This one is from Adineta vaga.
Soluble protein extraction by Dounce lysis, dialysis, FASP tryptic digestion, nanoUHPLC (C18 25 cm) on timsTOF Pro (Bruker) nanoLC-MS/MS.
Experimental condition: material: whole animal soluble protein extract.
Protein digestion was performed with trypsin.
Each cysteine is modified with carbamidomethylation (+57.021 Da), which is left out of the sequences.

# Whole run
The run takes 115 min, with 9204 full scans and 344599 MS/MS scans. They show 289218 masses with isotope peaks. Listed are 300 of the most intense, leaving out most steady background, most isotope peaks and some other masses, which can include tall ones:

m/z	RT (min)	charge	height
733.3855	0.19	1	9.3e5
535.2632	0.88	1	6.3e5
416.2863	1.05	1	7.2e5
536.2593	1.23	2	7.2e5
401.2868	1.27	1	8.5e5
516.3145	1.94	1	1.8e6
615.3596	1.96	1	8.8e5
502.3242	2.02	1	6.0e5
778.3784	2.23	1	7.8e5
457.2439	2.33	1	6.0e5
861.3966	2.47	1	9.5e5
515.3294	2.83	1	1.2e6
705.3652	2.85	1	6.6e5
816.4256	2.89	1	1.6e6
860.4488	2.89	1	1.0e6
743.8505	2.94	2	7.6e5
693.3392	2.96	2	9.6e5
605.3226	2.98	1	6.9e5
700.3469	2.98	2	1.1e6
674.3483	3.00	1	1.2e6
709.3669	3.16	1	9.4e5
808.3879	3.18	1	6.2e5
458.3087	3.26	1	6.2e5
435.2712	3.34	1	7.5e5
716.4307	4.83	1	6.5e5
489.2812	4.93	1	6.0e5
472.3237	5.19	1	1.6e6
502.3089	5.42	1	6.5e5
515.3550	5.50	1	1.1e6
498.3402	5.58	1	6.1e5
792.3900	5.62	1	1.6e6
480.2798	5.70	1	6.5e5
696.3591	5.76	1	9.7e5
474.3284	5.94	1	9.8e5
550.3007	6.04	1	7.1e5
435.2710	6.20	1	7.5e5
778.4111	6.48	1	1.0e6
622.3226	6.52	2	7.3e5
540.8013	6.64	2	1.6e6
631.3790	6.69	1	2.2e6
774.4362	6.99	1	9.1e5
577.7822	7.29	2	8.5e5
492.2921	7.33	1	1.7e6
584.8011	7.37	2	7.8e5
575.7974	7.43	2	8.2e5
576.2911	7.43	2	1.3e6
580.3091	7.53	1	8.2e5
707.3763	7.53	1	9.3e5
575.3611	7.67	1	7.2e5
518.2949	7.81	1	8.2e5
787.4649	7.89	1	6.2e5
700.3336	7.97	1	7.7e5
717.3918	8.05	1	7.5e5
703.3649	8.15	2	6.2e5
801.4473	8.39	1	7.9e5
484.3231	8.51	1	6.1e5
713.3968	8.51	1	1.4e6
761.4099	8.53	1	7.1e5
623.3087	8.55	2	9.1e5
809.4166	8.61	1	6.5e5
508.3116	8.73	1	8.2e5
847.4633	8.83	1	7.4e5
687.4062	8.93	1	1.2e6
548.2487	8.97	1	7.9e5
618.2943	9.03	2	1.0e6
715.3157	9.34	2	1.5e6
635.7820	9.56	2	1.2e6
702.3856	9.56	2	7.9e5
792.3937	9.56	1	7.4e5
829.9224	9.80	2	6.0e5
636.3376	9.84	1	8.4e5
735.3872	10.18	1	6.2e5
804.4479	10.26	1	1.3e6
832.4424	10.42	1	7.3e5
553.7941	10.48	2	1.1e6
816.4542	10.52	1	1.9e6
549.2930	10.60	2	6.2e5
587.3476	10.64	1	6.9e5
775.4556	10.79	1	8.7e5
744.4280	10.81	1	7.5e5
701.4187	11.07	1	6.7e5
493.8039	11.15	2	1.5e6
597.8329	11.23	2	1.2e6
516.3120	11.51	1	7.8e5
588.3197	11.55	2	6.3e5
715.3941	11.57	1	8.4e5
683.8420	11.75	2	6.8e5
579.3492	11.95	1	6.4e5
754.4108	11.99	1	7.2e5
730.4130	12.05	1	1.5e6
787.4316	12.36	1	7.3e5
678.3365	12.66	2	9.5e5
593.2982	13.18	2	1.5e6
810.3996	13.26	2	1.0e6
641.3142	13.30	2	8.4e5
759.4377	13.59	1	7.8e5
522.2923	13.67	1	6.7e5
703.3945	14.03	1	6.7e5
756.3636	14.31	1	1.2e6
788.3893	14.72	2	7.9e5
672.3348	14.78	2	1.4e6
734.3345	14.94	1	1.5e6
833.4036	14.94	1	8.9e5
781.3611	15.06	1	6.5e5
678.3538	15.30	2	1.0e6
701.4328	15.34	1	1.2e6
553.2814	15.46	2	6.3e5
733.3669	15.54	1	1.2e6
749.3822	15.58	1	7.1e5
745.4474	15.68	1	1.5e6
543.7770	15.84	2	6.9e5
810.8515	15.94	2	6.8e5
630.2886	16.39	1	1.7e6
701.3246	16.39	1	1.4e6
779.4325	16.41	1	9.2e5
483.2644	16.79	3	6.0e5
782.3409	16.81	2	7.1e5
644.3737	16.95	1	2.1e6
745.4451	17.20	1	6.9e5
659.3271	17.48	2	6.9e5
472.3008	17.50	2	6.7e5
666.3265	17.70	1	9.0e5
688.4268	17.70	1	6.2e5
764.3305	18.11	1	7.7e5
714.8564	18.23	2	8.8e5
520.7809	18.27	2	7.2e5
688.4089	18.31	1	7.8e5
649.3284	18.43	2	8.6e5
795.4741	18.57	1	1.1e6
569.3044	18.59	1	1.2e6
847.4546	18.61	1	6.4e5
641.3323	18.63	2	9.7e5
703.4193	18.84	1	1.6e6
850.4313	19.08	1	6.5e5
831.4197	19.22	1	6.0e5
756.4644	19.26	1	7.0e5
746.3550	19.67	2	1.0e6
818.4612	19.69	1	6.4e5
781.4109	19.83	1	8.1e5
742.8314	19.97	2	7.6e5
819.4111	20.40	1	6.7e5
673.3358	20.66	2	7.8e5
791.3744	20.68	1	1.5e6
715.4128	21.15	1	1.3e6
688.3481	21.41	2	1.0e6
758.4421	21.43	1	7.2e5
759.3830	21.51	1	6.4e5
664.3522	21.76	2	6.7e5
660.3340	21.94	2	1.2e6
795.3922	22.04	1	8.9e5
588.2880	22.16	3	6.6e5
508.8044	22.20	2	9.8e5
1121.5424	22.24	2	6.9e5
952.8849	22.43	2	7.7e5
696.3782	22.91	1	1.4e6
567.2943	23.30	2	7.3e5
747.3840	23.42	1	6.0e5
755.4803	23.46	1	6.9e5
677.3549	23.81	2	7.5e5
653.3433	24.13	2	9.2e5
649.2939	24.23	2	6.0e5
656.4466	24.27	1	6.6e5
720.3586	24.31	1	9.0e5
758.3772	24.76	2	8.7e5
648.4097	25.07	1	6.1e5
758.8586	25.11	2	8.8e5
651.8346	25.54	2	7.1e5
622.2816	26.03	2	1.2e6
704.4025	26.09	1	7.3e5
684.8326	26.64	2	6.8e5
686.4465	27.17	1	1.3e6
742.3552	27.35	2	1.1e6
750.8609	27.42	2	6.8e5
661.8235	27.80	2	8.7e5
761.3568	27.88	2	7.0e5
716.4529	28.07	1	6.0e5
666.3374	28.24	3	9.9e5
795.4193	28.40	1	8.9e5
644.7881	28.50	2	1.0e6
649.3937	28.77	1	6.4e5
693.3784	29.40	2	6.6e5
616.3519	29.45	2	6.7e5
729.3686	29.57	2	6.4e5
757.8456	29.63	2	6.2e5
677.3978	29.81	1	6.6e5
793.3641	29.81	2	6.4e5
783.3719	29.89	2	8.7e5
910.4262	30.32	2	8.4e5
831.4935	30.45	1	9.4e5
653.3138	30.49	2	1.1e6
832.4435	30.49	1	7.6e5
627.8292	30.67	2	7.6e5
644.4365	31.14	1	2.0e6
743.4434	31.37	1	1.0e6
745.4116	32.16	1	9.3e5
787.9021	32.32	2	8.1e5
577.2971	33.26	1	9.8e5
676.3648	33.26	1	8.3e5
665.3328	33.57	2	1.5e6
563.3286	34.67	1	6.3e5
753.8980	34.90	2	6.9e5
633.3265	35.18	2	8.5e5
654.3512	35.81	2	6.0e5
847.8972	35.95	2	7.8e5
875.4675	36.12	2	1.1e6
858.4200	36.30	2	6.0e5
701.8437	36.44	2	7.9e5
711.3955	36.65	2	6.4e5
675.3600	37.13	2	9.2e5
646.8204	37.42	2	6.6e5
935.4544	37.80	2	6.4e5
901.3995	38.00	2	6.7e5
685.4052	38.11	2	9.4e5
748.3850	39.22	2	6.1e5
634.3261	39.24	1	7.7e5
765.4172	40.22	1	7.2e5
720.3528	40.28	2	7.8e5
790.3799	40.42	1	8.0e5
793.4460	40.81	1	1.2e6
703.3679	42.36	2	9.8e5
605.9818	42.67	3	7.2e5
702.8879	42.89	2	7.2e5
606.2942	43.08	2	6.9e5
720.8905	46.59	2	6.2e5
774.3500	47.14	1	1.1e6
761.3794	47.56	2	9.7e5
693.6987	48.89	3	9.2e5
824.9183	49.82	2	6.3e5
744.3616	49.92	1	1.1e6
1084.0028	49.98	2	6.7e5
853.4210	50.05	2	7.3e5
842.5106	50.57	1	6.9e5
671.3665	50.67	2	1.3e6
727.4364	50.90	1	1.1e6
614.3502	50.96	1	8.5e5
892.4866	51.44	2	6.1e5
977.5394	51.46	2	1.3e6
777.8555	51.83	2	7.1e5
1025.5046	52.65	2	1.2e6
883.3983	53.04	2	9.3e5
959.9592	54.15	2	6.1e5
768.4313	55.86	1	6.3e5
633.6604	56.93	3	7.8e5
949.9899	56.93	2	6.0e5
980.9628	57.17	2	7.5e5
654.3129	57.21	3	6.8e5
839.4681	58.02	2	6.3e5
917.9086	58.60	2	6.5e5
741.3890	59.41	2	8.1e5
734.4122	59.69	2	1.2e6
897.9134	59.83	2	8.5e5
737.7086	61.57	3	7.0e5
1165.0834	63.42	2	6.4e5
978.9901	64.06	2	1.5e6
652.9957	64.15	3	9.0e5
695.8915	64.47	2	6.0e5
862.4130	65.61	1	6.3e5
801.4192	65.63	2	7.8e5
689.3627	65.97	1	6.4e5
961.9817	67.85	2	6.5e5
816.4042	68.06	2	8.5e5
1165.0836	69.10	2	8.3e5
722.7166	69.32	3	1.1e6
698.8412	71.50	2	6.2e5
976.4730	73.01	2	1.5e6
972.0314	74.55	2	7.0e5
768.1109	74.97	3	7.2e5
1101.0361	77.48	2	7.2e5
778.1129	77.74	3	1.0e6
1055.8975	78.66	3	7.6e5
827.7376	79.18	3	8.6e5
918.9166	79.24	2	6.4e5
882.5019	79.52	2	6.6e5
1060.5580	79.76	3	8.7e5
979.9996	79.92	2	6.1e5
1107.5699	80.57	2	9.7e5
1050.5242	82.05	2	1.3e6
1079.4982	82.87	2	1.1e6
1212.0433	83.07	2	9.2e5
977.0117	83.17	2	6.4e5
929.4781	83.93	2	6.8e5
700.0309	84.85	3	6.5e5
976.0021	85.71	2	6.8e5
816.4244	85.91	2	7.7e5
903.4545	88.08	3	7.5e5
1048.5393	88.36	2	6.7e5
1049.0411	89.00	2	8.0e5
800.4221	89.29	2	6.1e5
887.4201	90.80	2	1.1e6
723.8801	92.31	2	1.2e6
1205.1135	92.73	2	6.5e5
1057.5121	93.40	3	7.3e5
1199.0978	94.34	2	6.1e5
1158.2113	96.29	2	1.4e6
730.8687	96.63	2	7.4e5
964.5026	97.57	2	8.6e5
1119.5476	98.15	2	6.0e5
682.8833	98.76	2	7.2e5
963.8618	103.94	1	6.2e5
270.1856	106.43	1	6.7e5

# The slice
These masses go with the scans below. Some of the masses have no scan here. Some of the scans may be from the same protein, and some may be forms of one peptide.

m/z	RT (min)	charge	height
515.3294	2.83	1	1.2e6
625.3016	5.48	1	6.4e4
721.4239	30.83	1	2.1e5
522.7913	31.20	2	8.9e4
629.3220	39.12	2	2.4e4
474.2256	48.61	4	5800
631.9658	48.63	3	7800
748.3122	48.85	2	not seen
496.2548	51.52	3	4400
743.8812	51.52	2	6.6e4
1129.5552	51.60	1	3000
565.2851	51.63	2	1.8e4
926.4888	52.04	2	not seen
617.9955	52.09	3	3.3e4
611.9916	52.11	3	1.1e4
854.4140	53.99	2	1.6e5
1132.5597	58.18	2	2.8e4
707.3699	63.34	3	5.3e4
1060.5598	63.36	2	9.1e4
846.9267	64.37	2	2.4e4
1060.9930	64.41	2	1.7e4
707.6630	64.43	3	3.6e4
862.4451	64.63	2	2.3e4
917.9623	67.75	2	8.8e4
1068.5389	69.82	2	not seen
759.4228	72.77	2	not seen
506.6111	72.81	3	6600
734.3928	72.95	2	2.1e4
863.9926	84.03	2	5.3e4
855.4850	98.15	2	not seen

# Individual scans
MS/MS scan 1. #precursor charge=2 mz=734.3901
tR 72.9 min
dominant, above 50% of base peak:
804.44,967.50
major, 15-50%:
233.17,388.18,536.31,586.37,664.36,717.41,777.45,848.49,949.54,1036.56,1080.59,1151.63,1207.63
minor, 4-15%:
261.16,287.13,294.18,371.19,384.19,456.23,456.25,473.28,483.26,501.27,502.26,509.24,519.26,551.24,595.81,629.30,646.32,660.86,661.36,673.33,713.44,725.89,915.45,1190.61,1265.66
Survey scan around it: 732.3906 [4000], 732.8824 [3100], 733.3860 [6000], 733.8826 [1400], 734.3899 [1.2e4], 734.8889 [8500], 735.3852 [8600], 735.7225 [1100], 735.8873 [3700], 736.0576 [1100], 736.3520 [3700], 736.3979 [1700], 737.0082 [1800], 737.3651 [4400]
Fragment annotation: 473.28 is y4; 586.37 is y5; 717.41 is y6; 804.44 is y7; 967.50 is y8; 1080.59 is y9; 1151.63 is y10; 1265.66 is y11; 388.18 is b4; 501.27 is b5; 483.26 is b5-H2O; 646.32 is b6-H2O; 287.13 is int. TNA
Proposed sequence: TTNAIYSMLLNAR (confidence 99%)

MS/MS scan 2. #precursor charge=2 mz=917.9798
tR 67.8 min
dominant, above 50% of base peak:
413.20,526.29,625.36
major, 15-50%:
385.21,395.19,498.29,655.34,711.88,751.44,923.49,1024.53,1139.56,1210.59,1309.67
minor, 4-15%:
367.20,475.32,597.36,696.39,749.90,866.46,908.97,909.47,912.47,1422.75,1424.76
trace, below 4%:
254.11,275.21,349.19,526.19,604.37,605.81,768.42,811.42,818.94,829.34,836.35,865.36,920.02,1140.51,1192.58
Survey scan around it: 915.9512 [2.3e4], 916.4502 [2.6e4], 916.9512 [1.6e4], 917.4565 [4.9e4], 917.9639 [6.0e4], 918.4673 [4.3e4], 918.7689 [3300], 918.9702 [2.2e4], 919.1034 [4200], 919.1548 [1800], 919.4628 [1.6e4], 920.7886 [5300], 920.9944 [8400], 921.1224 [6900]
Fragment annotation: 275.21 is y2; 475.32 is y4; 604.37 is y5; 751.44 is y6; 866.46 is y7; 923.49 is y8; 1024.53 is y9; 1139.56 is y10; 1210.59 is y11; 605.81 is y11++; 1309.67 is y12; 655.34 is y12++; 1422.75 is y13; 711.88 is y13++; 768.42 is y14++; 818.94 is y15++; 413.20 is b4; 526.29 is b5; 625.36 is b6; 696.39 is b7; 811.42 is b8; 912.47 is b9; 1192.58 is y11-H2O; 395.19 is b4-H2O; 385.21 is a4; 498.29 is a5; 597.36 is a6; 908.97 is parent-H2O++; 909.47 is parent-NH3++
Proposed sequence: [-17.0265]-QSTIIVADTGDFESLKK (confidence 99%)

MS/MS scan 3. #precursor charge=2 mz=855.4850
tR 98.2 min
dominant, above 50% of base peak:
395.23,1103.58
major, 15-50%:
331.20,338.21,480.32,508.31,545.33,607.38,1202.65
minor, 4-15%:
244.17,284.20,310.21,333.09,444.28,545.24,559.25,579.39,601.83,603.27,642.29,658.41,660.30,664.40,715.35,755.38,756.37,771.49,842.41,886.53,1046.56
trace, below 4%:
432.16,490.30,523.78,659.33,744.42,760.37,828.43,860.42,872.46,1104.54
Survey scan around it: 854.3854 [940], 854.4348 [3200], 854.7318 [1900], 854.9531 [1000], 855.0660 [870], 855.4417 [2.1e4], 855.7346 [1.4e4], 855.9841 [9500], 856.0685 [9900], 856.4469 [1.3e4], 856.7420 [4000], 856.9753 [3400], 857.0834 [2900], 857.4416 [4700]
Fragment annotation: 244.17 is y2; 331.20 is y3; 444.28 is y4; 545.33 is y5; 658.41 is y6; 771.49 is y7; 886.53 is y8; 1046.56 is y9; 523.78 is y9++; 1103.58 is y10; 1202.65 is y11; 601.83 is y11++; 338.21 is b3; 395.23 is b4; 508.31 is b5; 607.38 is b6; 664.40 is b7; 490.30 is b5-H2O; 310.21 is a3; 480.32 is a5; 579.39 is a6; 284.20 is int. ILG; 333.09 is int. GCD; 432.16 is int. VGCD
Proposed sequence: [-17.0265]-QILGLVGCDLLTISPK (confidence 99%)

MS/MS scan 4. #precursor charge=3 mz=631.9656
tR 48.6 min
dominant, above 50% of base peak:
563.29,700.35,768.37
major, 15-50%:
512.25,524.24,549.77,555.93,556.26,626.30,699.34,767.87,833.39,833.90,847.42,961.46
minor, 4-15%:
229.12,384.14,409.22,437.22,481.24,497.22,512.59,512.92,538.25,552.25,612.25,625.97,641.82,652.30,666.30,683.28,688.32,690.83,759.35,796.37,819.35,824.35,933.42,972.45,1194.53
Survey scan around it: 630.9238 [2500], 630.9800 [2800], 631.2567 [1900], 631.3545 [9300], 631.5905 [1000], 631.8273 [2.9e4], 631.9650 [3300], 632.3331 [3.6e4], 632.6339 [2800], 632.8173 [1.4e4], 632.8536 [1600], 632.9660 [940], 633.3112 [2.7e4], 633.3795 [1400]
Fragment annotation: 563.29 is y4; 700.35 is y5; 847.42 is y6; 961.46 is y7; 481.24 is y7++; 549.77 is y8++; 641.82 is y10++; 699.34 is y11++; 767.87 is y12++; 512.25 is y12+++; 833.39 is y13++; 555.93 is y13+++; 229.12 is b2; 497.22 is b4; 612.25 is b5; 683.28 is b6; 796.37 is b7; 933.42 is b8; 524.24 is b9++; 1194.53 is b10; 666.30 is b11++; 690.83 is y11-NH3++; 759.35 is y12-NH3++; 768.37 is a7; 625.97 is parent-H2O+++; 626.30 is parent-NH3+++; 384.14 is int. MHD; 556.26 is y13+++ isotope; 833.90 is y13++ isotope
Proposed sequence: DIMHDAIHNFHPQYR (confidence 99%)

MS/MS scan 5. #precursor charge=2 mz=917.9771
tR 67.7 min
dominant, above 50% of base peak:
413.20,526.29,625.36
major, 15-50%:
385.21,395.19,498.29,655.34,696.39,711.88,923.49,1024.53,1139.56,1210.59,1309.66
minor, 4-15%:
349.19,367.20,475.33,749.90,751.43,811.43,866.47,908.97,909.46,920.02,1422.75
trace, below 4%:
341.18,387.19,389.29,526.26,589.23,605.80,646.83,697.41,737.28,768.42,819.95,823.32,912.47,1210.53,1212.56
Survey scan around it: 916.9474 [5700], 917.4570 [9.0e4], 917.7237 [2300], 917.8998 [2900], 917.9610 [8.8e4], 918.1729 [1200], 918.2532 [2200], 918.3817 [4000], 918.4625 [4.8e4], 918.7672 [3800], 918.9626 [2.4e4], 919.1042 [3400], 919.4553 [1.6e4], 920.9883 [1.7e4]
Same precursor as scan 2 and at about the same time. Recurring here: scan 2's y10, y11, y11++, y12, y12++, y13, y13++ and y14++.
Fragment annotation: 475.33 is y4; 751.43 is y6; 866.47 is y7; 923.49 is y8; 1024.53 is y9; 1139.56 is y10; 1210.59 is y11; 605.80 is y11++; 1309.66 is y12; 655.34 is y12++; 1422.75 is y13; 711.88 is y13++; 768.42 is y14++; 413.20 is b4; 526.29 is b5; 625.36 is b6; 696.39 is b7; 912.47 is b9; 395.19 is b4-H2O; 385.21 is a4; 498.29 is a5; 908.97 is parent-H2O++; 909.46 is parent-NH3++; 387.19 is int. VADT
Proposed sequence: [-17.0265]-QSTIIVADTGDFESLKK (confidence 99%)

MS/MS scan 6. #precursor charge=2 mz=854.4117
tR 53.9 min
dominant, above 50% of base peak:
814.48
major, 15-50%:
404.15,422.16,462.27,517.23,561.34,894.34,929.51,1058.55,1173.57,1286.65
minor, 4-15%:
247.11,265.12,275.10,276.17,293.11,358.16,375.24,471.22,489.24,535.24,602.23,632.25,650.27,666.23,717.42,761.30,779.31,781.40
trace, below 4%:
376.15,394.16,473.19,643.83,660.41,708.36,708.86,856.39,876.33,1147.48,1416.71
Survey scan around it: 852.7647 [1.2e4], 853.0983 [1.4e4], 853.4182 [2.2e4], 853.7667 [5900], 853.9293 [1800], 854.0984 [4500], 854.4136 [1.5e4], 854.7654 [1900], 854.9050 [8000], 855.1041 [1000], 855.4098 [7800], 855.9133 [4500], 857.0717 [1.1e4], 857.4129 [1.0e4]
Fragment annotation: nothing assigned
Proposed sequence: no reliable match

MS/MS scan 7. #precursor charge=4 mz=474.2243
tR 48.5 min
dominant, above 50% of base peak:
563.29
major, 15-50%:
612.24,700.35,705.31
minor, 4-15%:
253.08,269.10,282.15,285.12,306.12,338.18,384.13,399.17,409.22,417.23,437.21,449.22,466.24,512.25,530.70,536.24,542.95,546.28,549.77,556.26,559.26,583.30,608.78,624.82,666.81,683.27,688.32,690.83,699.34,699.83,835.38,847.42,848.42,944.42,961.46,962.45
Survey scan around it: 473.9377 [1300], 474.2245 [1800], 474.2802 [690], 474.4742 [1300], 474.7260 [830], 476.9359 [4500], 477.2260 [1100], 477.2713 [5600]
The same neutral mass as scan 4, in a different charge state and at about the same time. Recurring here: that scan's b6, y4, y5, y6, y7, y8++, y11++ and y12+++.
Fragment annotation: 338.18 is y2; 466.24 is y3; 563.29 is y4; 282.15 is y4++; 700.35 is y5; 847.42 is y6; 961.46 is y7; 549.77 is y8++; 699.34 is y11++; 512.25 is y12+++; 612.24 is b5; 683.27 is b6; 449.22 is y3-NH3; 944.42 is y7-NH3; 690.83 is y11-NH3++; 399.17 is int. HNF; 437.21 is int. HDAI
Proposed sequence: DIMHDAIHNFHPQYR (confidence 99%)

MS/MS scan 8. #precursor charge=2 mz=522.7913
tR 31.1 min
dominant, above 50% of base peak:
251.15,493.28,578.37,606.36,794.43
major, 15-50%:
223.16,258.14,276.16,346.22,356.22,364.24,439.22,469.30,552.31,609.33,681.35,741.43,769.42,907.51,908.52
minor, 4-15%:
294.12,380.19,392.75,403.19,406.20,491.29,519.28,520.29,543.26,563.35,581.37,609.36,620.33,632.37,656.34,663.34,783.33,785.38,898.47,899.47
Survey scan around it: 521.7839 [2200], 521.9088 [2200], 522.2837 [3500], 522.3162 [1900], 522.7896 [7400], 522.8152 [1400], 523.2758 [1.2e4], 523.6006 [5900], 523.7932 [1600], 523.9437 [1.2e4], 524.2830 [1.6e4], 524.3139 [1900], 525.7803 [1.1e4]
Fragment annotation: 276.16 is y2; 439.22 is y3; 552.31 is y4; 681.35 is y5; 794.43 is y6; 907.51 is y7; 251.15 is b2; 364.24 is b3; 493.28 is b4; 606.36 is b5; 769.42 is b6; 898.47 is b7; 258.14 is y2-H2O; 663.34 is y5-H2O; 346.22 is b3-H2O; 223.16 is a2; 578.37 is a5; 741.43 is a6; 356.22 is int. IIE; 406.20 is int. ELY; 469.30 is int. IIEL; 519.28 is int. IELY; 899.47 is b7 isotope; 908.52 is y7 isotope
Proposed sequence: HIIELYEK (confidence 50%) or HLIELYEK (confidence 50%)
These differ only by I and L, which have the same mass.

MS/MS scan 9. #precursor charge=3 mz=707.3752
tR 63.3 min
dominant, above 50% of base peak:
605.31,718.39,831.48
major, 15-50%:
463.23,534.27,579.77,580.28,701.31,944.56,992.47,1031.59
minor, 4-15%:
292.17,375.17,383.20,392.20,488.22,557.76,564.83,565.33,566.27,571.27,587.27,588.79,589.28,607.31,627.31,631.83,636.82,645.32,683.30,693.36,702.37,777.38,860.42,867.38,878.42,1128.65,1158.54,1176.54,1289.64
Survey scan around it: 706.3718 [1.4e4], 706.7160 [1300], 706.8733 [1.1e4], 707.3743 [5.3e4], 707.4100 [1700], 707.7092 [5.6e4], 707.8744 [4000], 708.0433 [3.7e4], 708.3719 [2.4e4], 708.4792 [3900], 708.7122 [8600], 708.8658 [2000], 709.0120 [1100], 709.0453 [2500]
Fragment annotation: 392.20 is y3; 463.23 is y4; 534.27 is y5; 605.31 is y6; 718.39 is y7; 831.48 is y8; 944.56 is y9; 1031.59 is y10; 1128.65 is y11; 564.83 is y11++; 292.17 is b2; 777.38 is b7; 878.42 is b8; 992.47 is b9; 1176.54 is b11; 588.79 is b11++; 1289.64 is b12; 645.32 is b12++; 375.17 is y3-NH3; 860.42 is b8-H2O; 488.22 is b9-NH3++; 1158.54 is b11-H2O; 579.77 is b11-H2O++; 693.36 is b13-NH3++; 587.27 is int. PTDATT; 565.33 is y11++ isotope; 580.28 is b11-H2O++ isotope
Proposed sequence: YKPTDATTNPSLILAAANMK (confidence 99%)

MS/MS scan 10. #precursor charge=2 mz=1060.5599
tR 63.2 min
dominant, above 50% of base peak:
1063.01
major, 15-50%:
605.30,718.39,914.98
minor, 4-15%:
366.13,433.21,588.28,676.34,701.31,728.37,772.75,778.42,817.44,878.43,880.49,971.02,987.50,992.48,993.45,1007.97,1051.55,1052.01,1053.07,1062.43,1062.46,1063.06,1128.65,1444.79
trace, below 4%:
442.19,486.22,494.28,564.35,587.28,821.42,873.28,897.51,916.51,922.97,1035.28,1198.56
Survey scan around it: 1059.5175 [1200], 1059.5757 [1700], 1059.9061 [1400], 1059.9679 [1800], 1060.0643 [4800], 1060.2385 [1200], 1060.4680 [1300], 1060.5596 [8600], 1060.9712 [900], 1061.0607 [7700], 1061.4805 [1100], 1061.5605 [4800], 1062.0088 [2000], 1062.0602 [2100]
Same neutral mass as scan 9, in a different charge state and at about the same time. Shared peaks include scan 9's b8, b9, y7 and y11.
Fragment annotation: 718.39 is y7; 1128.65 is y11; 1444.79 is y14; 914.98 is y18++; 605.30 is b5; 676.34 is b6; 878.43 is b8; 992.48 is b9; 987.50 is b19++; 588.28 is y6-NH3; 587.28 is b5-H2O; 1051.55 is parent-H2O++; 486.22 is int. PTDAT
Proposed sequence: YKPTDATTNPSLILAAANMK (confidence 90%)

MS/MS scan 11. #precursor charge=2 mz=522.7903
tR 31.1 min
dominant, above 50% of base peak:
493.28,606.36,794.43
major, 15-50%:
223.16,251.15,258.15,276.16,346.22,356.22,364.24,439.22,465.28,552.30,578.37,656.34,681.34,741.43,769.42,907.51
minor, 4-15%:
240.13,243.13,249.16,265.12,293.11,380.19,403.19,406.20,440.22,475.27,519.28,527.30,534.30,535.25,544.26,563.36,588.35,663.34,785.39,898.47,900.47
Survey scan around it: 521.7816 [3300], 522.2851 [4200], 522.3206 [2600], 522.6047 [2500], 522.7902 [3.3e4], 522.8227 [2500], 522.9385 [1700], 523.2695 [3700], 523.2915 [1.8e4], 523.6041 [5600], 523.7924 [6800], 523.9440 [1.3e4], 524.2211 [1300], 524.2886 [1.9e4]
Fragment annotation: 276.16 is y2; 439.22 is y3; 552.30 is y4; 681.34 is y5; 794.43 is y6; 907.51 is y7; 251.15 is b2; 364.24 is b3; 493.28 is b4; 606.36 is b5; 769.42 is b6; 898.47 is b7; 258.15 is y2-H2O; 534.30 is y4-H2O; 663.34 is y5-H2O; 346.22 is b3-H2O; 475.27 is b4-H2O; 588.35 is b5-H2O; 223.16 is a2; 465.28 is a4; 578.37 is a5; 741.43 is a6; 243.13 is int. IE; 265.12 is int. YE-CO; 293.11 is int. YE; 356.22 is int. IIE; 519.28 is int. IELY
Proposed sequence: HIIELYEK (confidence 50%) or HLIELYEK (confidence 50%)
These differ only by I and L, which have the same mass.

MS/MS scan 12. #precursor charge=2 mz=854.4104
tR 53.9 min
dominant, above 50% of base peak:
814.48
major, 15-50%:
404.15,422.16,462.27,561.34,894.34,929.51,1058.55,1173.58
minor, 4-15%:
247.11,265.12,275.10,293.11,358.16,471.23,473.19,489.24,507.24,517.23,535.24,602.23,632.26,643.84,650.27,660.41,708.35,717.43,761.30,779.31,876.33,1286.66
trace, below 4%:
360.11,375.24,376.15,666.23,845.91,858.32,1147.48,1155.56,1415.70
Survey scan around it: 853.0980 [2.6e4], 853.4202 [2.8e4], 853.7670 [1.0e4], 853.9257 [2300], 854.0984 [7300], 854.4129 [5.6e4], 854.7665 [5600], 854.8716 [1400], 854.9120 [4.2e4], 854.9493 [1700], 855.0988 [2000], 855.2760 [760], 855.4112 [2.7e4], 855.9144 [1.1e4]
Fragment annotation: nothing assigned
Proposed sequence: no reliable match

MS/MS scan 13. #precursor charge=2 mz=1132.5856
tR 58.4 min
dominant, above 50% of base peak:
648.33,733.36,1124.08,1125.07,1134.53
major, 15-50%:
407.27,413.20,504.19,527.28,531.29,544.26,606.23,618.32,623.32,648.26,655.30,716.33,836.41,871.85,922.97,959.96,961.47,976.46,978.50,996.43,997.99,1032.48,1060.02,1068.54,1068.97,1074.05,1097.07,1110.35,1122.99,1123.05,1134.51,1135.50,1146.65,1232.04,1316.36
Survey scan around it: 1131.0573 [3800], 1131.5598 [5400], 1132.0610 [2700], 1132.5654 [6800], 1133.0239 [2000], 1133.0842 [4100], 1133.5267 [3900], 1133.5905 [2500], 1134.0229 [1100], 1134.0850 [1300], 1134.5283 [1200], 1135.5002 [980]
Fragment annotation: 648.33 is y6; 527.28 is b5; 544.26 is y5-NH3; 1124.08 is parent-NH3++
Proposed sequence: LNAEVQQWKARYESEGISR (confidence 25%) or KYQPTDATTNPSLILSAANMK (confidence 25%)
Another sequence also explains some of the peaks.

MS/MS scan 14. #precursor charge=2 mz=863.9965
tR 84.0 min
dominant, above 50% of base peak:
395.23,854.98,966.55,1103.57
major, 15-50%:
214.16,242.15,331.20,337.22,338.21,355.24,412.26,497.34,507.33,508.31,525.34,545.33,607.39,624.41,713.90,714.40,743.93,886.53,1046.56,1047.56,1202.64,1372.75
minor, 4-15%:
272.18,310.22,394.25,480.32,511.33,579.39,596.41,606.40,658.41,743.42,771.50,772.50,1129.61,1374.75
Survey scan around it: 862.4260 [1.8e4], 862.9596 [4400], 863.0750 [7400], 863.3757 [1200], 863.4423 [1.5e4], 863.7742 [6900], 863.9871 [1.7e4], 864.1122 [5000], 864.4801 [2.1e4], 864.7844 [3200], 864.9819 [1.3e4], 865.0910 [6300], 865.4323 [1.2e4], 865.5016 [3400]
Compared with scan 3, the neutral mass is about 17.02 Da heavier. Recurring here: scan 3's y3, y5, y6, y7, y8, y9, y10 and y11. Moved by the same mass: that scan's b3 to 355.24, b4 to 412.26, b5 to 525.34, b6 to 624.41.
Fragment annotation: 331.20 is y3; 545.33 is y5; 658.41 is y6; 771.50 is y7; 886.53 is y8; 1046.56 is y9; 1103.57 is y10; 1202.64 is y11; 1372.75 is y13; 743.42 is y14++; 242.15 is b2; 355.24 is b3; 412.26 is b4; 525.34 is b5; 624.41 is b6; 337.22 is b3-H2O; 338.21 is b3-NH3; 394.25 is b4-H2O; 395.23 is b4-NH3; 507.33 is b5-H2O; 508.31 is b5-NH3; 606.40 is b6-H2O; 214.16 is a2; 497.34 is a5; 596.41 is a6; 854.98 is parent-H2O++; 743.93 is y14++ isotope; 1047.56 is y9 isotope
Proposed sequence: QILGLVGCDLLTISPK (confidence 99%)

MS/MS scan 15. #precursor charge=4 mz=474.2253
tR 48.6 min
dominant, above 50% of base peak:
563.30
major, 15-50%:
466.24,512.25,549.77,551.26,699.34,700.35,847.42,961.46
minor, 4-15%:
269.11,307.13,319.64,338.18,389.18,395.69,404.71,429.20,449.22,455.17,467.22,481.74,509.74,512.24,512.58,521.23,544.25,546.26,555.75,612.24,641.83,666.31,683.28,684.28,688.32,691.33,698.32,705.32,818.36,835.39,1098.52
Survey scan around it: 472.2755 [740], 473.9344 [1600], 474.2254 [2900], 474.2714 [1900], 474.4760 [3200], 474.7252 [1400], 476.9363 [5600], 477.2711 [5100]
The same neutral mass as scan 4, in a different charge state and at about the same time. The peaks in common include that scan's y4, y5, y6, y7, y8++, y10++, y11++ and y12+++.
Fragment annotation: 338.18 is y2; 466.24 is y3; 563.30 is y4; 700.35 is y5; 847.42 is y6; 961.46 is y7; 1098.52 is y8; 549.77 is y8++; 641.83 is y10++; 699.34 is y11++; 512.25 is y12+++; 612.24 is b5; 683.28 is b6; 467.22 is b8++; 666.31 is b11++; 449.22 is y3-NH3; 546.26 is y4-NH3; 269.11 is int. MH; 389.18 is int. PQY; 455.17 is int. MHDA
Proposed sequence: DIMHDAIHNFHPQYR (confidence 99%)

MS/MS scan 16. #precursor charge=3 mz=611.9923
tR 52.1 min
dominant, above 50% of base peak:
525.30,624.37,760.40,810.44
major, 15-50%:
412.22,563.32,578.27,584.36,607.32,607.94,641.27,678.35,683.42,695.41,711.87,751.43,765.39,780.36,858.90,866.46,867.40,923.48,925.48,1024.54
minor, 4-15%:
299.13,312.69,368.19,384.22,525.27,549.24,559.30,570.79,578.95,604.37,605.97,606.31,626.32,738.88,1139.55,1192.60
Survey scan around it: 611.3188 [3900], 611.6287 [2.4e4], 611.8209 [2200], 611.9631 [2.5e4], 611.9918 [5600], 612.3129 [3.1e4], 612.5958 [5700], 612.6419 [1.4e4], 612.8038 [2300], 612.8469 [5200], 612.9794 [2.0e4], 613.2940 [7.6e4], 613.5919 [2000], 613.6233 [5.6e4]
Fragment annotation: 604.37 is y5; 751.43 is y6; 866.46 is y7; 923.48 is y8; 1024.54 is y9; 1192.60 is y11; 810.44 is b8; 299.13 is b3-H2O; 412.22 is b4-H2O; 525.30 is b5-H2O; 624.37 is b6-H2O; 695.41 is b7-H2O; 606.31 is parent-NH3+++
Proposed sequence: QSTIIVAD[-18.0106]TGDFESLKK (confidence 30%) or QST[-18.0106]IIVADTGDFESLKK (confidence 25%) or QS[-18.0106]TIIVADTGDFESLKK (confidence 20%) or QSTIIVADT[-18.0106]GDFESLKK (confidence 5%)
Same sequence; the site is what is uncertain.

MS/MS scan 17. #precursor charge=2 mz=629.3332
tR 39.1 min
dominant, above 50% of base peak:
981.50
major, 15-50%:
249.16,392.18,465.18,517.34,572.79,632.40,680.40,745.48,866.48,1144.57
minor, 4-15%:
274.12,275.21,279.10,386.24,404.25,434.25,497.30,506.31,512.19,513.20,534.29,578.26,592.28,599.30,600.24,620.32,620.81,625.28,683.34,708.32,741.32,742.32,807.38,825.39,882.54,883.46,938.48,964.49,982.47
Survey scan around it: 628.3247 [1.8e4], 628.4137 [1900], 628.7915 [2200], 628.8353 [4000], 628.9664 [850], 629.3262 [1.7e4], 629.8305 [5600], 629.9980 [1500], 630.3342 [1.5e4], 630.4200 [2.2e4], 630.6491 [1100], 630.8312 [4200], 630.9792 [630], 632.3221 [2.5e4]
Fragment annotation: 275.21 is y2; 404.25 is y3; 517.34 is y4; 680.40 is y5; 866.48 is y6; 981.50 is y7; 1144.57 is y8; 572.79 is y8++; 392.18 is b3; 578.26 is b4; 741.32 is b5; 386.24 is y3-H2O; 964.49 is y7-NH3; 249.16 is a2; 620.32 is parent-H2O++; 465.18 is int. YDW; 534.29 is int. YIEK; 592.28 is int. WYIE
Proposed sequence: IYDWYIEKK (confidence 99%)
Likely also present: DMQHLTVLTAK, charge 2, m/z 628.83; its peaks: 512.19 is b4; 625.28 is b5; 632.40 is y6; 745.48 is y7; 882.54 is y8; 938.48 is b8

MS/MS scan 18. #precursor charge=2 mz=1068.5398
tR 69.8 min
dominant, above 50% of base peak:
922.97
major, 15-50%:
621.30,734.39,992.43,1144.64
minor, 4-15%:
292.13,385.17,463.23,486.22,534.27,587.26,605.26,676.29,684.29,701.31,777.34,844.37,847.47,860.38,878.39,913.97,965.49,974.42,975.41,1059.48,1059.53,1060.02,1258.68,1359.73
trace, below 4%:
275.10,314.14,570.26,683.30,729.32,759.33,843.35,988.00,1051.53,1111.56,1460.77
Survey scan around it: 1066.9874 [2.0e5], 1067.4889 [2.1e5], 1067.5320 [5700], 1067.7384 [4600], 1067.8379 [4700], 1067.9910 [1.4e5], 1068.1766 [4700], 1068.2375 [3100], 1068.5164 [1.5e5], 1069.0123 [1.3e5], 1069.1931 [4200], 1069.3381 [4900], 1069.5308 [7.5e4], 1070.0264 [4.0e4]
Fragment annotation: 463.23 is y4; 534.27 is y5; 621.30 is y6; 734.39 is y7; 847.47 is y8; 1144.64 is y11; 1258.68 is y12; 1359.73 is y13; 1460.77 is y14; 922.97 is y18++; 292.13 is b2; 605.26 is b5; 676.29 is b6; 777.34 is b7; 878.39 is b8; 992.43 is b9; 913.97 is y18-H2O++; 275.10 is b2-NH3; 759.33 is b7-H2O; 860.38 is b8-H2O; 974.42 is b9-H2O; 975.41 is b9-NH3; 1059.53 is parent-H2O++; 1060.02 is parent-NH3++; 314.14 is int. PTD; 385.17 is int. PTDA; 486.22 is int. PTDAT
Proposed sequence: YQPTDATTNPSLILSAANMK (confidence 99%)

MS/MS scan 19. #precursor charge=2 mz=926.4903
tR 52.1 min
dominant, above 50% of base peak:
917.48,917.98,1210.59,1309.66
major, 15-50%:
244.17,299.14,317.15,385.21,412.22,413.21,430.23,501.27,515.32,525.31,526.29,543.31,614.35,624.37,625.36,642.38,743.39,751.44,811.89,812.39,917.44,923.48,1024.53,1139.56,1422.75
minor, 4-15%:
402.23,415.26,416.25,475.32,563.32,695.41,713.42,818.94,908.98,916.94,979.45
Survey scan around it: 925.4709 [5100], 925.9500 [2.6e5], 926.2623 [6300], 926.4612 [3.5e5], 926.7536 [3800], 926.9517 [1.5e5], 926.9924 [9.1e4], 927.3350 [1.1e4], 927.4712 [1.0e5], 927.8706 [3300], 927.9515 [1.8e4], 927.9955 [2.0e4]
Compared with scan 2, the neutral mass is about 17.02 Da heavier. Recurring here: scan 2's y6, y8, y9, y10, y11, y12, y13 and y15++. Shifted by that mass: scan 2's b4 to 430.23, b5 to 543.31, b6 to 642.38, b7 to 713.42.
Fragment annotation: 475.32 is y4; 751.44 is y6; 923.48 is y8; 1024.53 is y9; 1139.56 is y10; 1210.59 is y11; 1309.66 is y12; 1422.75 is y13; 818.94 is y15++; 317.15 is b3; 430.23 is b4; 543.31 is b5; 642.38 is b6; 713.42 is b7; 299.14 is b3-H2O; 412.22 is b4-H2O; 413.21 is b4-NH3; 525.31 is b5-H2O; 526.29 is b5-NH3; 624.37 is b6-H2O; 625.36 is b6-NH3; 695.41 is b7-H2O; 402.23 is a4; 515.32 is a5; 917.48 is parent-H2O++; 917.98 is parent-NH3++; 415.26 is int. STII
Proposed sequence: QSTIIVADTGDFESLKK (confidence 99%)
Likely also present: VESGKLEEDWDFTAPK, charge 2, m/z 925.95; its peaks: 244.17 is y2; 501.27 is b5; 563.32 is y5; 614.35 is b6; 743.39 is b7; 979.45 is y8

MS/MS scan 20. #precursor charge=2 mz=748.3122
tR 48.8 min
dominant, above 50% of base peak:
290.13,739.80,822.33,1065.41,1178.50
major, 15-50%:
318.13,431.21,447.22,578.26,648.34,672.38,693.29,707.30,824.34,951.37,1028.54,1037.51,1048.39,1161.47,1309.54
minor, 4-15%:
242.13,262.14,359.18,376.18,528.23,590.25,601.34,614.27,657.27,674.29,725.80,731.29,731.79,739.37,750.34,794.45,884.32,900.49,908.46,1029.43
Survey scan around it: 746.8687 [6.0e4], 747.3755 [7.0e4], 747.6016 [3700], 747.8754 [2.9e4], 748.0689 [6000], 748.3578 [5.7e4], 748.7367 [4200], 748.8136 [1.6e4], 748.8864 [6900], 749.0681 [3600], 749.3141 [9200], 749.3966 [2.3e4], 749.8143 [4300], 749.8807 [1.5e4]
Fragment annotation: 262.14 is y2; 376.18 is y3; 447.22 is y4; 578.26 is y5; 707.30 is y6; 822.33 is y7; 951.37 is y8; 1065.41 is y9; 1178.50 is y10; 1309.54 is y11; 318.13 is b2; 431.21 is b3; 674.29 is b5; 1048.39 is y9-NH3; 1161.47 is y10-NH3; 528.23 is b4-NH3; 657.27 is b5-NH3; 290.13 is a2; 739.80 is parent-NH3++
Proposed sequence: WMLNEDEMANDK (confidence 99%)

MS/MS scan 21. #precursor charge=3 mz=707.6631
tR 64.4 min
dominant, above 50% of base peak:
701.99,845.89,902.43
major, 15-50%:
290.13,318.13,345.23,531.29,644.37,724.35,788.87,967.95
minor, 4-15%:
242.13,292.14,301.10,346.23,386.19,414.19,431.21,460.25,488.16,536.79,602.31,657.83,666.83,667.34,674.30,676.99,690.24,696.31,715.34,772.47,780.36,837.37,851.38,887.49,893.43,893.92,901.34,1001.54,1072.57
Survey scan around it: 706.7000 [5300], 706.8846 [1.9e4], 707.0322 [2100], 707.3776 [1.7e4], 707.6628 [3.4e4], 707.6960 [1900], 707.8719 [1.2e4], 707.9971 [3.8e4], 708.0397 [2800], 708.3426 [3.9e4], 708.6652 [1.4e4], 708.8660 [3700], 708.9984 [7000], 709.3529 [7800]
Compared with scan 20, this peptide measures about 625.36 Da heavier. Recurring here: that scan's b2, b3 and b5. Shifted by that mass: that scan's y2 to 887.49 (y8 here), y3 to 1001.54 (y9 here), y4 to 1072.57 (y10 here).
Fragment annotation: 345.23 is y3; 460.25 is y4; 531.29 is y5; 644.37 is y6; 772.47 is y7; 887.49 is y8; 1001.54 is y9; 1072.57 is y10; 536.79 is y10++; 602.31 is y11++; 666.83 is y12++; 724.35 is y13++; 788.87 is y14++; 845.89 is y15++; 902.43 is y16++; 967.95 is y17++; 318.13 is b2; 431.21 is b3; 674.30 is b5; 657.83 is y12-H2O++; 715.34 is y13-H2O++; 837.37 is y15-NH3++; 893.43 is y16-H2O++; 893.92 is y16-NH3++; 901.34 is b7-NH3; 290.13 is a2; 701.99 is parent-NH3+++; 488.16 is int. NEDE; 667.34 is y12++ isotope
Proposed sequence: WMLNEDEMANDKLADGIR (confidence 99%)

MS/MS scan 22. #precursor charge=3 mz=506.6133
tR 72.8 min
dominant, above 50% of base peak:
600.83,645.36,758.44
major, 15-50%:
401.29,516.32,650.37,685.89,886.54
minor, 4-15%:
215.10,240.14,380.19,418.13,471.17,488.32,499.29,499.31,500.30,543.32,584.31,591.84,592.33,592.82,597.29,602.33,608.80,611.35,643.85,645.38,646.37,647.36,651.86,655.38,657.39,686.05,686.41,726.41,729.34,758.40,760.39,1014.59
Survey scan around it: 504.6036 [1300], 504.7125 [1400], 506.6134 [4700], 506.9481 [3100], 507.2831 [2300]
Fragment annotation: 401.29 is y3; 516.32 is y4; 645.36 is y5; 758.44 is y6; 886.54 is y7; 1014.59 is y8; 543.32 is y9++; 600.83 is y10++; 650.37 is y11++; 685.89 is y12++; 760.39 is b7; 499.29 is y4-NH3; 591.84 is y10-H2O++; 592.33 is y10-NH3++; 215.10 is int. VD
Proposed sequence: FAVDAQKLEDLIR (confidence 99%)

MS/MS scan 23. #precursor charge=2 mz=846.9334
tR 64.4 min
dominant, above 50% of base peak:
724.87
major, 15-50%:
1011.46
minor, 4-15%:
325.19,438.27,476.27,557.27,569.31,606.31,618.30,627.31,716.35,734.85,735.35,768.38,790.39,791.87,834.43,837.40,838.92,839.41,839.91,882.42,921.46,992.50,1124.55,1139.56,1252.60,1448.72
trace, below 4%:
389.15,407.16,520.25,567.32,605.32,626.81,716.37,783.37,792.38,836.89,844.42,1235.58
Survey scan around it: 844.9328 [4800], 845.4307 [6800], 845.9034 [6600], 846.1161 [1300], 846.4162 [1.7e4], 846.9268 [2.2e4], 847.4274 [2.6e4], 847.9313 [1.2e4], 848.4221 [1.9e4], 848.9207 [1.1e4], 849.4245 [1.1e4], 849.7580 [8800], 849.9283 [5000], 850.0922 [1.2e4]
Fragment annotation: 476.27 is y4; 605.32 is y5; 768.38 is y6; 882.42 is y7; 1011.46 is y8; 1124.55 is y9; 1252.60 is y10; 626.81 is y10++; 1448.72 is y12; 724.87 is y12++; 790.39 is y13++; 569.31 is b5; 1235.58 is y10-NH3; 618.30 is y10-NH3++; 716.35 is y12-NH3++; 325.19 is int. PVQ; 438.27 is int. PVQI; 567.32 is int. PVQIT[+27.9949]; 627.31 is y10++ isotope
Proposed sequence: LMPVQIT[+27.9949]NYEELSK (confidence 90%)

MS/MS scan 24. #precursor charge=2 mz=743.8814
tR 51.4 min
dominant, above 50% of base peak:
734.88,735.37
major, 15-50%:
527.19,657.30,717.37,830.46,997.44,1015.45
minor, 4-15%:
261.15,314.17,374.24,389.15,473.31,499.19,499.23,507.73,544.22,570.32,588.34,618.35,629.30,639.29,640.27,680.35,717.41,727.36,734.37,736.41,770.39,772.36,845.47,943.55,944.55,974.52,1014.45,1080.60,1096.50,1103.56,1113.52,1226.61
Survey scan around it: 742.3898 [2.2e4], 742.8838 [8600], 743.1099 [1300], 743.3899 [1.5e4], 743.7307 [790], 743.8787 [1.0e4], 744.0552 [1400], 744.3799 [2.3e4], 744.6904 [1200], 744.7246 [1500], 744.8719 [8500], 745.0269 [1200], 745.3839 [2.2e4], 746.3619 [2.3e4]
Fragment annotation: 261.15 is y2; 374.24 is y3; 473.31 is y4; 588.34 is y5; 717.37 is y6; 830.46 is y7; 943.55 is y8; 1080.60 is y9; 544.22 is b4; 657.30 is b5; 770.39 is b6; 1014.45 is b8; 507.73 is b8++; 1113.52 is b9; 1226.61 is b10; 570.32 is y5-H2O; 389.15 is b3-H2O; 527.19 is b4-NH3; 639.29 is b5-H2O; 640.27 is b5-NH3; 997.44 is b8-NH3; 499.23 is b8-NH3++; 1096.50 is b9-NH3; 629.30 is a5; 734.88 is parent-H2O++; 735.37 is parent-NH3++
Proposed sequence: QYDHIIQ[+0.9840]DVINK (confidence 99%)

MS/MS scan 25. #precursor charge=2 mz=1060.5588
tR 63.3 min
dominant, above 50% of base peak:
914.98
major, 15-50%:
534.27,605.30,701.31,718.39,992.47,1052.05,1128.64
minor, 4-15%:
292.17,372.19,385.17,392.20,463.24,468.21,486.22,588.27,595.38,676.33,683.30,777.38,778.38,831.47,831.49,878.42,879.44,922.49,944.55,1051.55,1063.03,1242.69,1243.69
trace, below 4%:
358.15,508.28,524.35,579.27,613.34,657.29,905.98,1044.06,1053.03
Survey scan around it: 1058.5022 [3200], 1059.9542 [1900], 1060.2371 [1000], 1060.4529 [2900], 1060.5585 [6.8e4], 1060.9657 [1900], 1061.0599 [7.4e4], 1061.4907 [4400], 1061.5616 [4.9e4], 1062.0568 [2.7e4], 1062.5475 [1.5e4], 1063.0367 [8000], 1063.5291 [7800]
Same neutral mass as scan 9, at another charge and at about the same time. Recurring here: scan 9's b9, y3, y4, y5, y7, y8, y9 and y11.
Fragment annotation: 392.20 is y3; 463.24 is y4; 534.27 is y5; 718.39 is y7; 831.47 is y8; 944.55 is y9; 1128.64 is y11; 1242.69 is y12; 914.98 is y18++; 292.17 is b2; 605.30 is b5; 676.33 is b6; 777.38 is b7; 878.42 is b8; 992.47 is b9; 613.34 is y12-NH3++; 905.98 is y18-H2O++; 372.19 is b3-NH3; 588.27 is b5-NH3; 1051.55 is parent-H2O++; 1052.05 is parent-NH3++; 385.17 is int. PTDA; 486.22 is int. PTDAT; 524.35 is int. PSLIL; 595.38 is int. PSLILA; 1243.69 is y12 isotope
Proposed sequence: YKPTDATTNPSLILAAANMK (confidence 99%)

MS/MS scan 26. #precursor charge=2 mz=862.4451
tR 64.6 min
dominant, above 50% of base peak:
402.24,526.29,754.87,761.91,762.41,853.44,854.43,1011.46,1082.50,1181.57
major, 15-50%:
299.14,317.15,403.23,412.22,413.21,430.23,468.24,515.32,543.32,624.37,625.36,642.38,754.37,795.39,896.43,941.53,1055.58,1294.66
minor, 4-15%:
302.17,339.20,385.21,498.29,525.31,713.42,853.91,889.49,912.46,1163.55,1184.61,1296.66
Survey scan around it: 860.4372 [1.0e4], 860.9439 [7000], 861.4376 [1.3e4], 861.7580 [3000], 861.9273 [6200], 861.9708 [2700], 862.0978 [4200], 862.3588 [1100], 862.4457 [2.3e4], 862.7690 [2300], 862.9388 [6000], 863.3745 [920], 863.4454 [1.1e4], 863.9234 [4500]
Against scan 19, the neutral mass is about 128.09 Da lighter. Shared peaks include that scan's b3, b4, b5, b6 and b7. Shifted by that mass: scan 19's y8 to 795.39 (y7 here), y9 to 896.43 (y8 here), y10 to 1011.46 (y9 here), y11 to 1082.50 (y10 here), y12 to 1181.57 (y11 here).
Fragment annotation: 795.39 is y7; 896.43 is y8; 1011.46 is y9; 1082.50 is y10; 1181.57 is y11; 1294.66 is y12; 317.15 is b3; 430.23 is b4; 543.32 is b5; 642.38 is b6; 713.42 is b7; 1163.55 is y11-H2O; 299.14 is b3-H2O; 412.22 is b4-H2O; 413.21 is b4-NH3; 525.31 is b5-H2O; 526.29 is b5-NH3; 624.37 is b6-H2O; 625.36 is b6-NH3; 912.46 is b9-NH3; 402.24 is a4; 515.32 is a5; 853.44 is parent-H2O++; 302.17 is int. STI
Proposed sequence: QSTIIVADTGDFESLK (confidence 90%)

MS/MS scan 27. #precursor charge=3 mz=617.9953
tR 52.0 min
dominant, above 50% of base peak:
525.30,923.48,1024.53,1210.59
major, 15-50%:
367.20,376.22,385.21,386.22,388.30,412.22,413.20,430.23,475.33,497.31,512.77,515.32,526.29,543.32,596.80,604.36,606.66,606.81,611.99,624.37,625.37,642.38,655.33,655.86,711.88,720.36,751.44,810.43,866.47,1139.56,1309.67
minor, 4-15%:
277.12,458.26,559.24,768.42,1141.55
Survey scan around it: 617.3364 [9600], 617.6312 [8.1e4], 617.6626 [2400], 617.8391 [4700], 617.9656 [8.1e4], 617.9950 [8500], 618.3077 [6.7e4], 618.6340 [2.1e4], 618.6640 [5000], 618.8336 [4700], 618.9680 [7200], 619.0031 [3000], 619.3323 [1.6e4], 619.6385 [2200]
The same neutral mass as scan 19, in a different charge state and at about the same time. Recurring here: scan 19's b6, y4, y6, y8, y9, y10, y11 and y12.
Fragment annotation: 388.30 is y3; 475.33 is y4; 604.36 is y5; 751.44 is y6; 376.22 is y6++; 866.47 is y7; 923.48 is y8; 1024.53 is y9; 512.77 is y9++; 1139.56 is y10; 1210.59 is y11; 1309.67 is y12; 655.33 is y12++; 711.88 is y13++; 768.42 is y14++; 430.23 is b4; 543.32 is b5; 642.38 is b6; 596.80 is y11-H2O++; 412.22 is b4-H2O; 413.20 is b4-NH3; 525.30 is b5-H2O; 526.29 is b5-NH3; 624.37 is b6-H2O; 625.37 is b6-NH3; 810.43 is b8-H2O; 515.32 is a5; 611.99 is parent-H2O+++; 277.12 is int. FE; 458.26 is int. ESLK
Proposed sequence: QSTIIVADTGDFESLKK (confidence 99%)

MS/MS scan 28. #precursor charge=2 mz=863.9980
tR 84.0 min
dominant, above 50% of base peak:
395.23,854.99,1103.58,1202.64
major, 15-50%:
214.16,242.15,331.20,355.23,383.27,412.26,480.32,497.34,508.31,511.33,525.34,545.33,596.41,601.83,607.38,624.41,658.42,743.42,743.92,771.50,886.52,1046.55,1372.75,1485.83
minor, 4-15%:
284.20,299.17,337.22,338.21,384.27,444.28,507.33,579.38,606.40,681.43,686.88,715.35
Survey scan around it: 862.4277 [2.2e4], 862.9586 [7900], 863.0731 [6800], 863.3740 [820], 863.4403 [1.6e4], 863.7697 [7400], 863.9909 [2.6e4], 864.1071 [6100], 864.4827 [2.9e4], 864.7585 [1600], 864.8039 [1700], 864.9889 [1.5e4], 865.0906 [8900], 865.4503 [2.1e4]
The same precursor as scan 14 and at about the same time. Shared peaks include scan 14's y6, y7, y8, y9, y10, y11, y13 and y14++.
Fragment annotation: 331.20 is y3; 444.28 is y4; 545.33 is y5; 658.42 is y6; 771.50 is y7; 886.52 is y8; 1046.55 is y9; 1103.58 is y10; 1202.64 is y11; 601.83 is y11++; 1372.75 is y13; 686.88 is y13++; 1485.83 is y14; 743.42 is y14++; 242.15 is b2; 355.23 is b3; 412.26 is b4; 525.34 is b5; 624.41 is b6; 681.43 is b7; 337.22 is b3-H2O; 338.21 is b3-NH3; 395.23 is b4-NH3; 507.33 is b5-H2O; 508.31 is b5-NH3; 606.40 is b6-H2O; 607.38 is b6-NH3; 214.16 is a2; 497.34 is a5; 596.41 is a6; 854.99 is parent-H2O++; 284.20 is int. ILG; 383.27 is int. LGLV; 743.92 is y14++ isotope
Proposed sequence: QILGLVGCDLLTISPK (confidence 99%)

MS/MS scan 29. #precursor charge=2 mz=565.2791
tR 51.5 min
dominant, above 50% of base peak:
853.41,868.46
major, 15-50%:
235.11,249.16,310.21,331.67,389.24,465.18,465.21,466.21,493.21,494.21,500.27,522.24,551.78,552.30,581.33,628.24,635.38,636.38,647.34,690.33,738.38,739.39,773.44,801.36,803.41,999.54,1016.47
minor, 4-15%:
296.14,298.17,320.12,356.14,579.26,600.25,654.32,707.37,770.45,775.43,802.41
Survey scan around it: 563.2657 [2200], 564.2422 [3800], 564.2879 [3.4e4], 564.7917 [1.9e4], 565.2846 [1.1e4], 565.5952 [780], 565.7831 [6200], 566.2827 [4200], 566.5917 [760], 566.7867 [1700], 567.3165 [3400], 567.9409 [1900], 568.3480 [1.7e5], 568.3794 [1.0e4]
Relative to scan 17, this peptide measures about 128.11 Da lighter. Moved by the same mass: that scan's y5 to 552.30 (y4 here), y6 to 738.38 (y5 here), y7 to 853.41 (y6 here), y8 to 1016.47 (y7 here).
Fragment annotation: 389.24 is y3; 552.30 is y4; 738.38 is y5; 853.41 is y6; 1016.47 is y7; 249.16 is a2; 465.18 is int. YDW; 628.24 is int. YDWY
Proposed sequence: IYDWYIEK (confidence 95%)

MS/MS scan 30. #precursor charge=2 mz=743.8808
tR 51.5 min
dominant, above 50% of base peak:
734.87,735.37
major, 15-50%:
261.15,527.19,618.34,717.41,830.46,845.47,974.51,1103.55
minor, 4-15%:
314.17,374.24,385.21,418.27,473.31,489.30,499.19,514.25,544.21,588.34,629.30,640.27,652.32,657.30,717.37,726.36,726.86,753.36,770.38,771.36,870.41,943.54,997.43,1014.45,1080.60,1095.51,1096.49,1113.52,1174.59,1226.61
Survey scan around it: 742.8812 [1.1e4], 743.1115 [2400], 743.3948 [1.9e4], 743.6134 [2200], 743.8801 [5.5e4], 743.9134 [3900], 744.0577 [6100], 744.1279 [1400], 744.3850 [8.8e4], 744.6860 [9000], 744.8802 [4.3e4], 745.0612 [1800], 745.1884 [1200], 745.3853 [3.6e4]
The same precursor as scan 24 and at about the same time. Shared peaks include scan 24's y2, y3, y4, y5, y6, y7, y8 and y9.
Fragment annotation: 261.15 is y2; 374.24 is y3; 473.31 is y4; 588.34 is y5; 717.37 is y6; 830.46 is y7; 943.54 is y8; 1080.60 is y9; 544.21 is b4; 657.30 is b5; 770.38 is b6; 1014.45 is b8; 1113.52 is b9; 1226.61 is b10; 527.19 is b4-NH3; 640.27 is b5-NH3; 753.36 is b6-NH3; 997.43 is b8-NH3; 1095.51 is b9-H2O; 1096.49 is b9-NH3; 629.30 is a5; 734.87 is parent-H2O++; 735.37 is parent-NH3++
Proposed sequence: QYDHIIQ[+0.9840]DVINK (confidence 99%)

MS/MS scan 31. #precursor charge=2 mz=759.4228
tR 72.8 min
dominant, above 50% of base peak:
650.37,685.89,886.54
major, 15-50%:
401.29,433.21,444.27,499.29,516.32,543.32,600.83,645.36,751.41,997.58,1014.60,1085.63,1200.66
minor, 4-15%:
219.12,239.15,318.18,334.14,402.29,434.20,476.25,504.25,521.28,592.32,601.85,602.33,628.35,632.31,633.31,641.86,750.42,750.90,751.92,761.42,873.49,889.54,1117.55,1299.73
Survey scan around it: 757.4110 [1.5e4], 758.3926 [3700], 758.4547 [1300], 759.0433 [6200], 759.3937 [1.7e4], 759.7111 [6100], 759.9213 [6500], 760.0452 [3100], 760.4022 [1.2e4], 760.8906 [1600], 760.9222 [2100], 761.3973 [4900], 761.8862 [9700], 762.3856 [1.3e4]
The same neutral mass as scan 22, in a different charge state and at about the same time. The peaks in common include that scan's y4, y5, y7, y8, y9++, y10++, y11++ and y12++.
Fragment annotation: 401.29 is y3; 516.32 is y4; 645.36 is y5; 886.54 is y7; 1014.60 is y8; 1085.63 is y9; 543.32 is y9++; 1200.66 is y10; 600.83 is y10++; 1299.73 is y11; 650.37 is y11++; 685.89 is y12++; 219.12 is b2; 318.18 is b3; 433.21 is b4; 504.25 is b5; 632.31 is b6; 873.49 is b8; 1117.55 is b10; 499.29 is y4-NH3; 997.58 is y8-NH3; 592.32 is y10-NH3++; 641.86 is y11-NH3++; 476.25 is a5; 750.42 is parent-H2O++; 750.90 is parent-NH3++; 751.41 is parent-NH3++ isotope
Proposed sequence: FAVDAQKLEDLIR (confidence 99%)

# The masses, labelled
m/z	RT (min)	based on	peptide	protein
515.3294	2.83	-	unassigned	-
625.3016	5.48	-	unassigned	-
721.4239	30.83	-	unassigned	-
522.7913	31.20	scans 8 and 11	HIIELYEK (I or L uncertain)	Transaldolase (A0A813ZCX2)
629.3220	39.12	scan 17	IYDWYIEKK	Transaldolase (A0A813ZCX2)
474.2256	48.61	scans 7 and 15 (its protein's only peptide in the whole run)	DIMHDAIHNFHPQYR	Transmembrane protein 184B (A0A814YT39) (rests on one peptide)
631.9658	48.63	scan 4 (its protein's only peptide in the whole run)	DIMHDAIHNFHPQYR	Transmembrane protein 184B (A0A814YT39) (rests on one peptide)
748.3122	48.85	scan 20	WMLNEDEMANDK	Transaldolase (A0A813ZCX2)
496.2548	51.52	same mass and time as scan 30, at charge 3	QYDHIIQ[+0.9840]DVINK	Transaldolase (A0A813ZCX2)
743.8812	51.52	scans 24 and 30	QYDHIIQ[+0.9840]DVINK	Transaldolase (A0A813ZCX2)
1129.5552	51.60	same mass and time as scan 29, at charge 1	IYDWYIEK	Transaldolase (A0A813ZCX2)
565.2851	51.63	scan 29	IYDWYIEK	Transaldolase (A0A813ZCX2)
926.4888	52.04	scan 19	QSTIIVADTGDFESLKK	a variant or close relative of Transaldolase (A0A813ZCX2)
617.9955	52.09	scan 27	QSTIIVADTGDFESLKK	a variant or close relative of Transaldolase (A0A813ZCX2)
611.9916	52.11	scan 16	QSTIIVAD[-18.0106]TGDFESLKK (only a guess)	a variant or close relative of Transaldolase (A0A813ZCX2), if the peptide is right
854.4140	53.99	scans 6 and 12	unassigned	-
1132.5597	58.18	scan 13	LNAEVQQWKARYESEGISR (only a guess)	-
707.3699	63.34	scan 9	YKPTDATTNPSLILAAANMK	a variant or close relative of Transaldolase (A0A813ZCX2)
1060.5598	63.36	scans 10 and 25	YKPTDATTNPSLILAAANMK	a variant or close relative of Transaldolase (A0A813ZCX2)
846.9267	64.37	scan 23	LMPVQIT[+27.9949]NYEELSK	Aminomethyltransferase folate-binding domain-containing protein (A0A814FGK1)
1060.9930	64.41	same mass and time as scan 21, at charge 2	WMLNEDEMANDKLADGIR	Transaldolase (A0A813ZCX2)
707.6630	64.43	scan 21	WMLNEDEMANDKLADGIR	Transaldolase (A0A813ZCX2)
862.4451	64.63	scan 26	QSTIIVADTGDFESLK	a variant or close relative of Transaldolase (A0A813ZCX2)
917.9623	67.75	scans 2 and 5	[-17.0265]-QSTIIVADTGDFESLKK	a variant or close relative of Transaldolase (A0A813ZCX2)
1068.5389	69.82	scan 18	YQPTDATTNPSLILSAANMK	Transaldolase (A0A813ZCX2)
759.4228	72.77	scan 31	FAVDAQKLEDLIR	Transaldolase (A0A813ZCX2)
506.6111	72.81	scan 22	FAVDAQKLEDLIR	Transaldolase (A0A813ZCX2)
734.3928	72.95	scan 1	TTNAIYSMLLNAR	Aminomethyltransferase folate-binding domain-containing protein (A0A814FGK1)
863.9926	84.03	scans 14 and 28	QILGLVGCDLLTISPK	a variant or close relative of Transaldolase (A0A813ZCX2)
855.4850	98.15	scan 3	[-17.0265]-QILGLVGCDLLTISPK	a variant or close relative of Transaldolase (A0A813ZCX2)

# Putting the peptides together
- Scans 1 and 23: 2 peptides of Aminomethyltransferase folate-binding domain-containing protein (EDS130_LOCUS13981, A0A814FGK1, Adineta ricciae). These scans cover residues 52-64 and 248-261 of its 339 residues.
- Scans 2, 3, 5, 8, 9, 10, 11, 14, 17, 18, 19, 20, 21, 22, 24, 25, 26, 27, 28, 29, 30 and 31: 12 peptides of Transaldolase (EDS130_LOCUS9618, A0A813ZCX2, Adineta ricciae) or of its close relatives. Scan 16 may belong here too.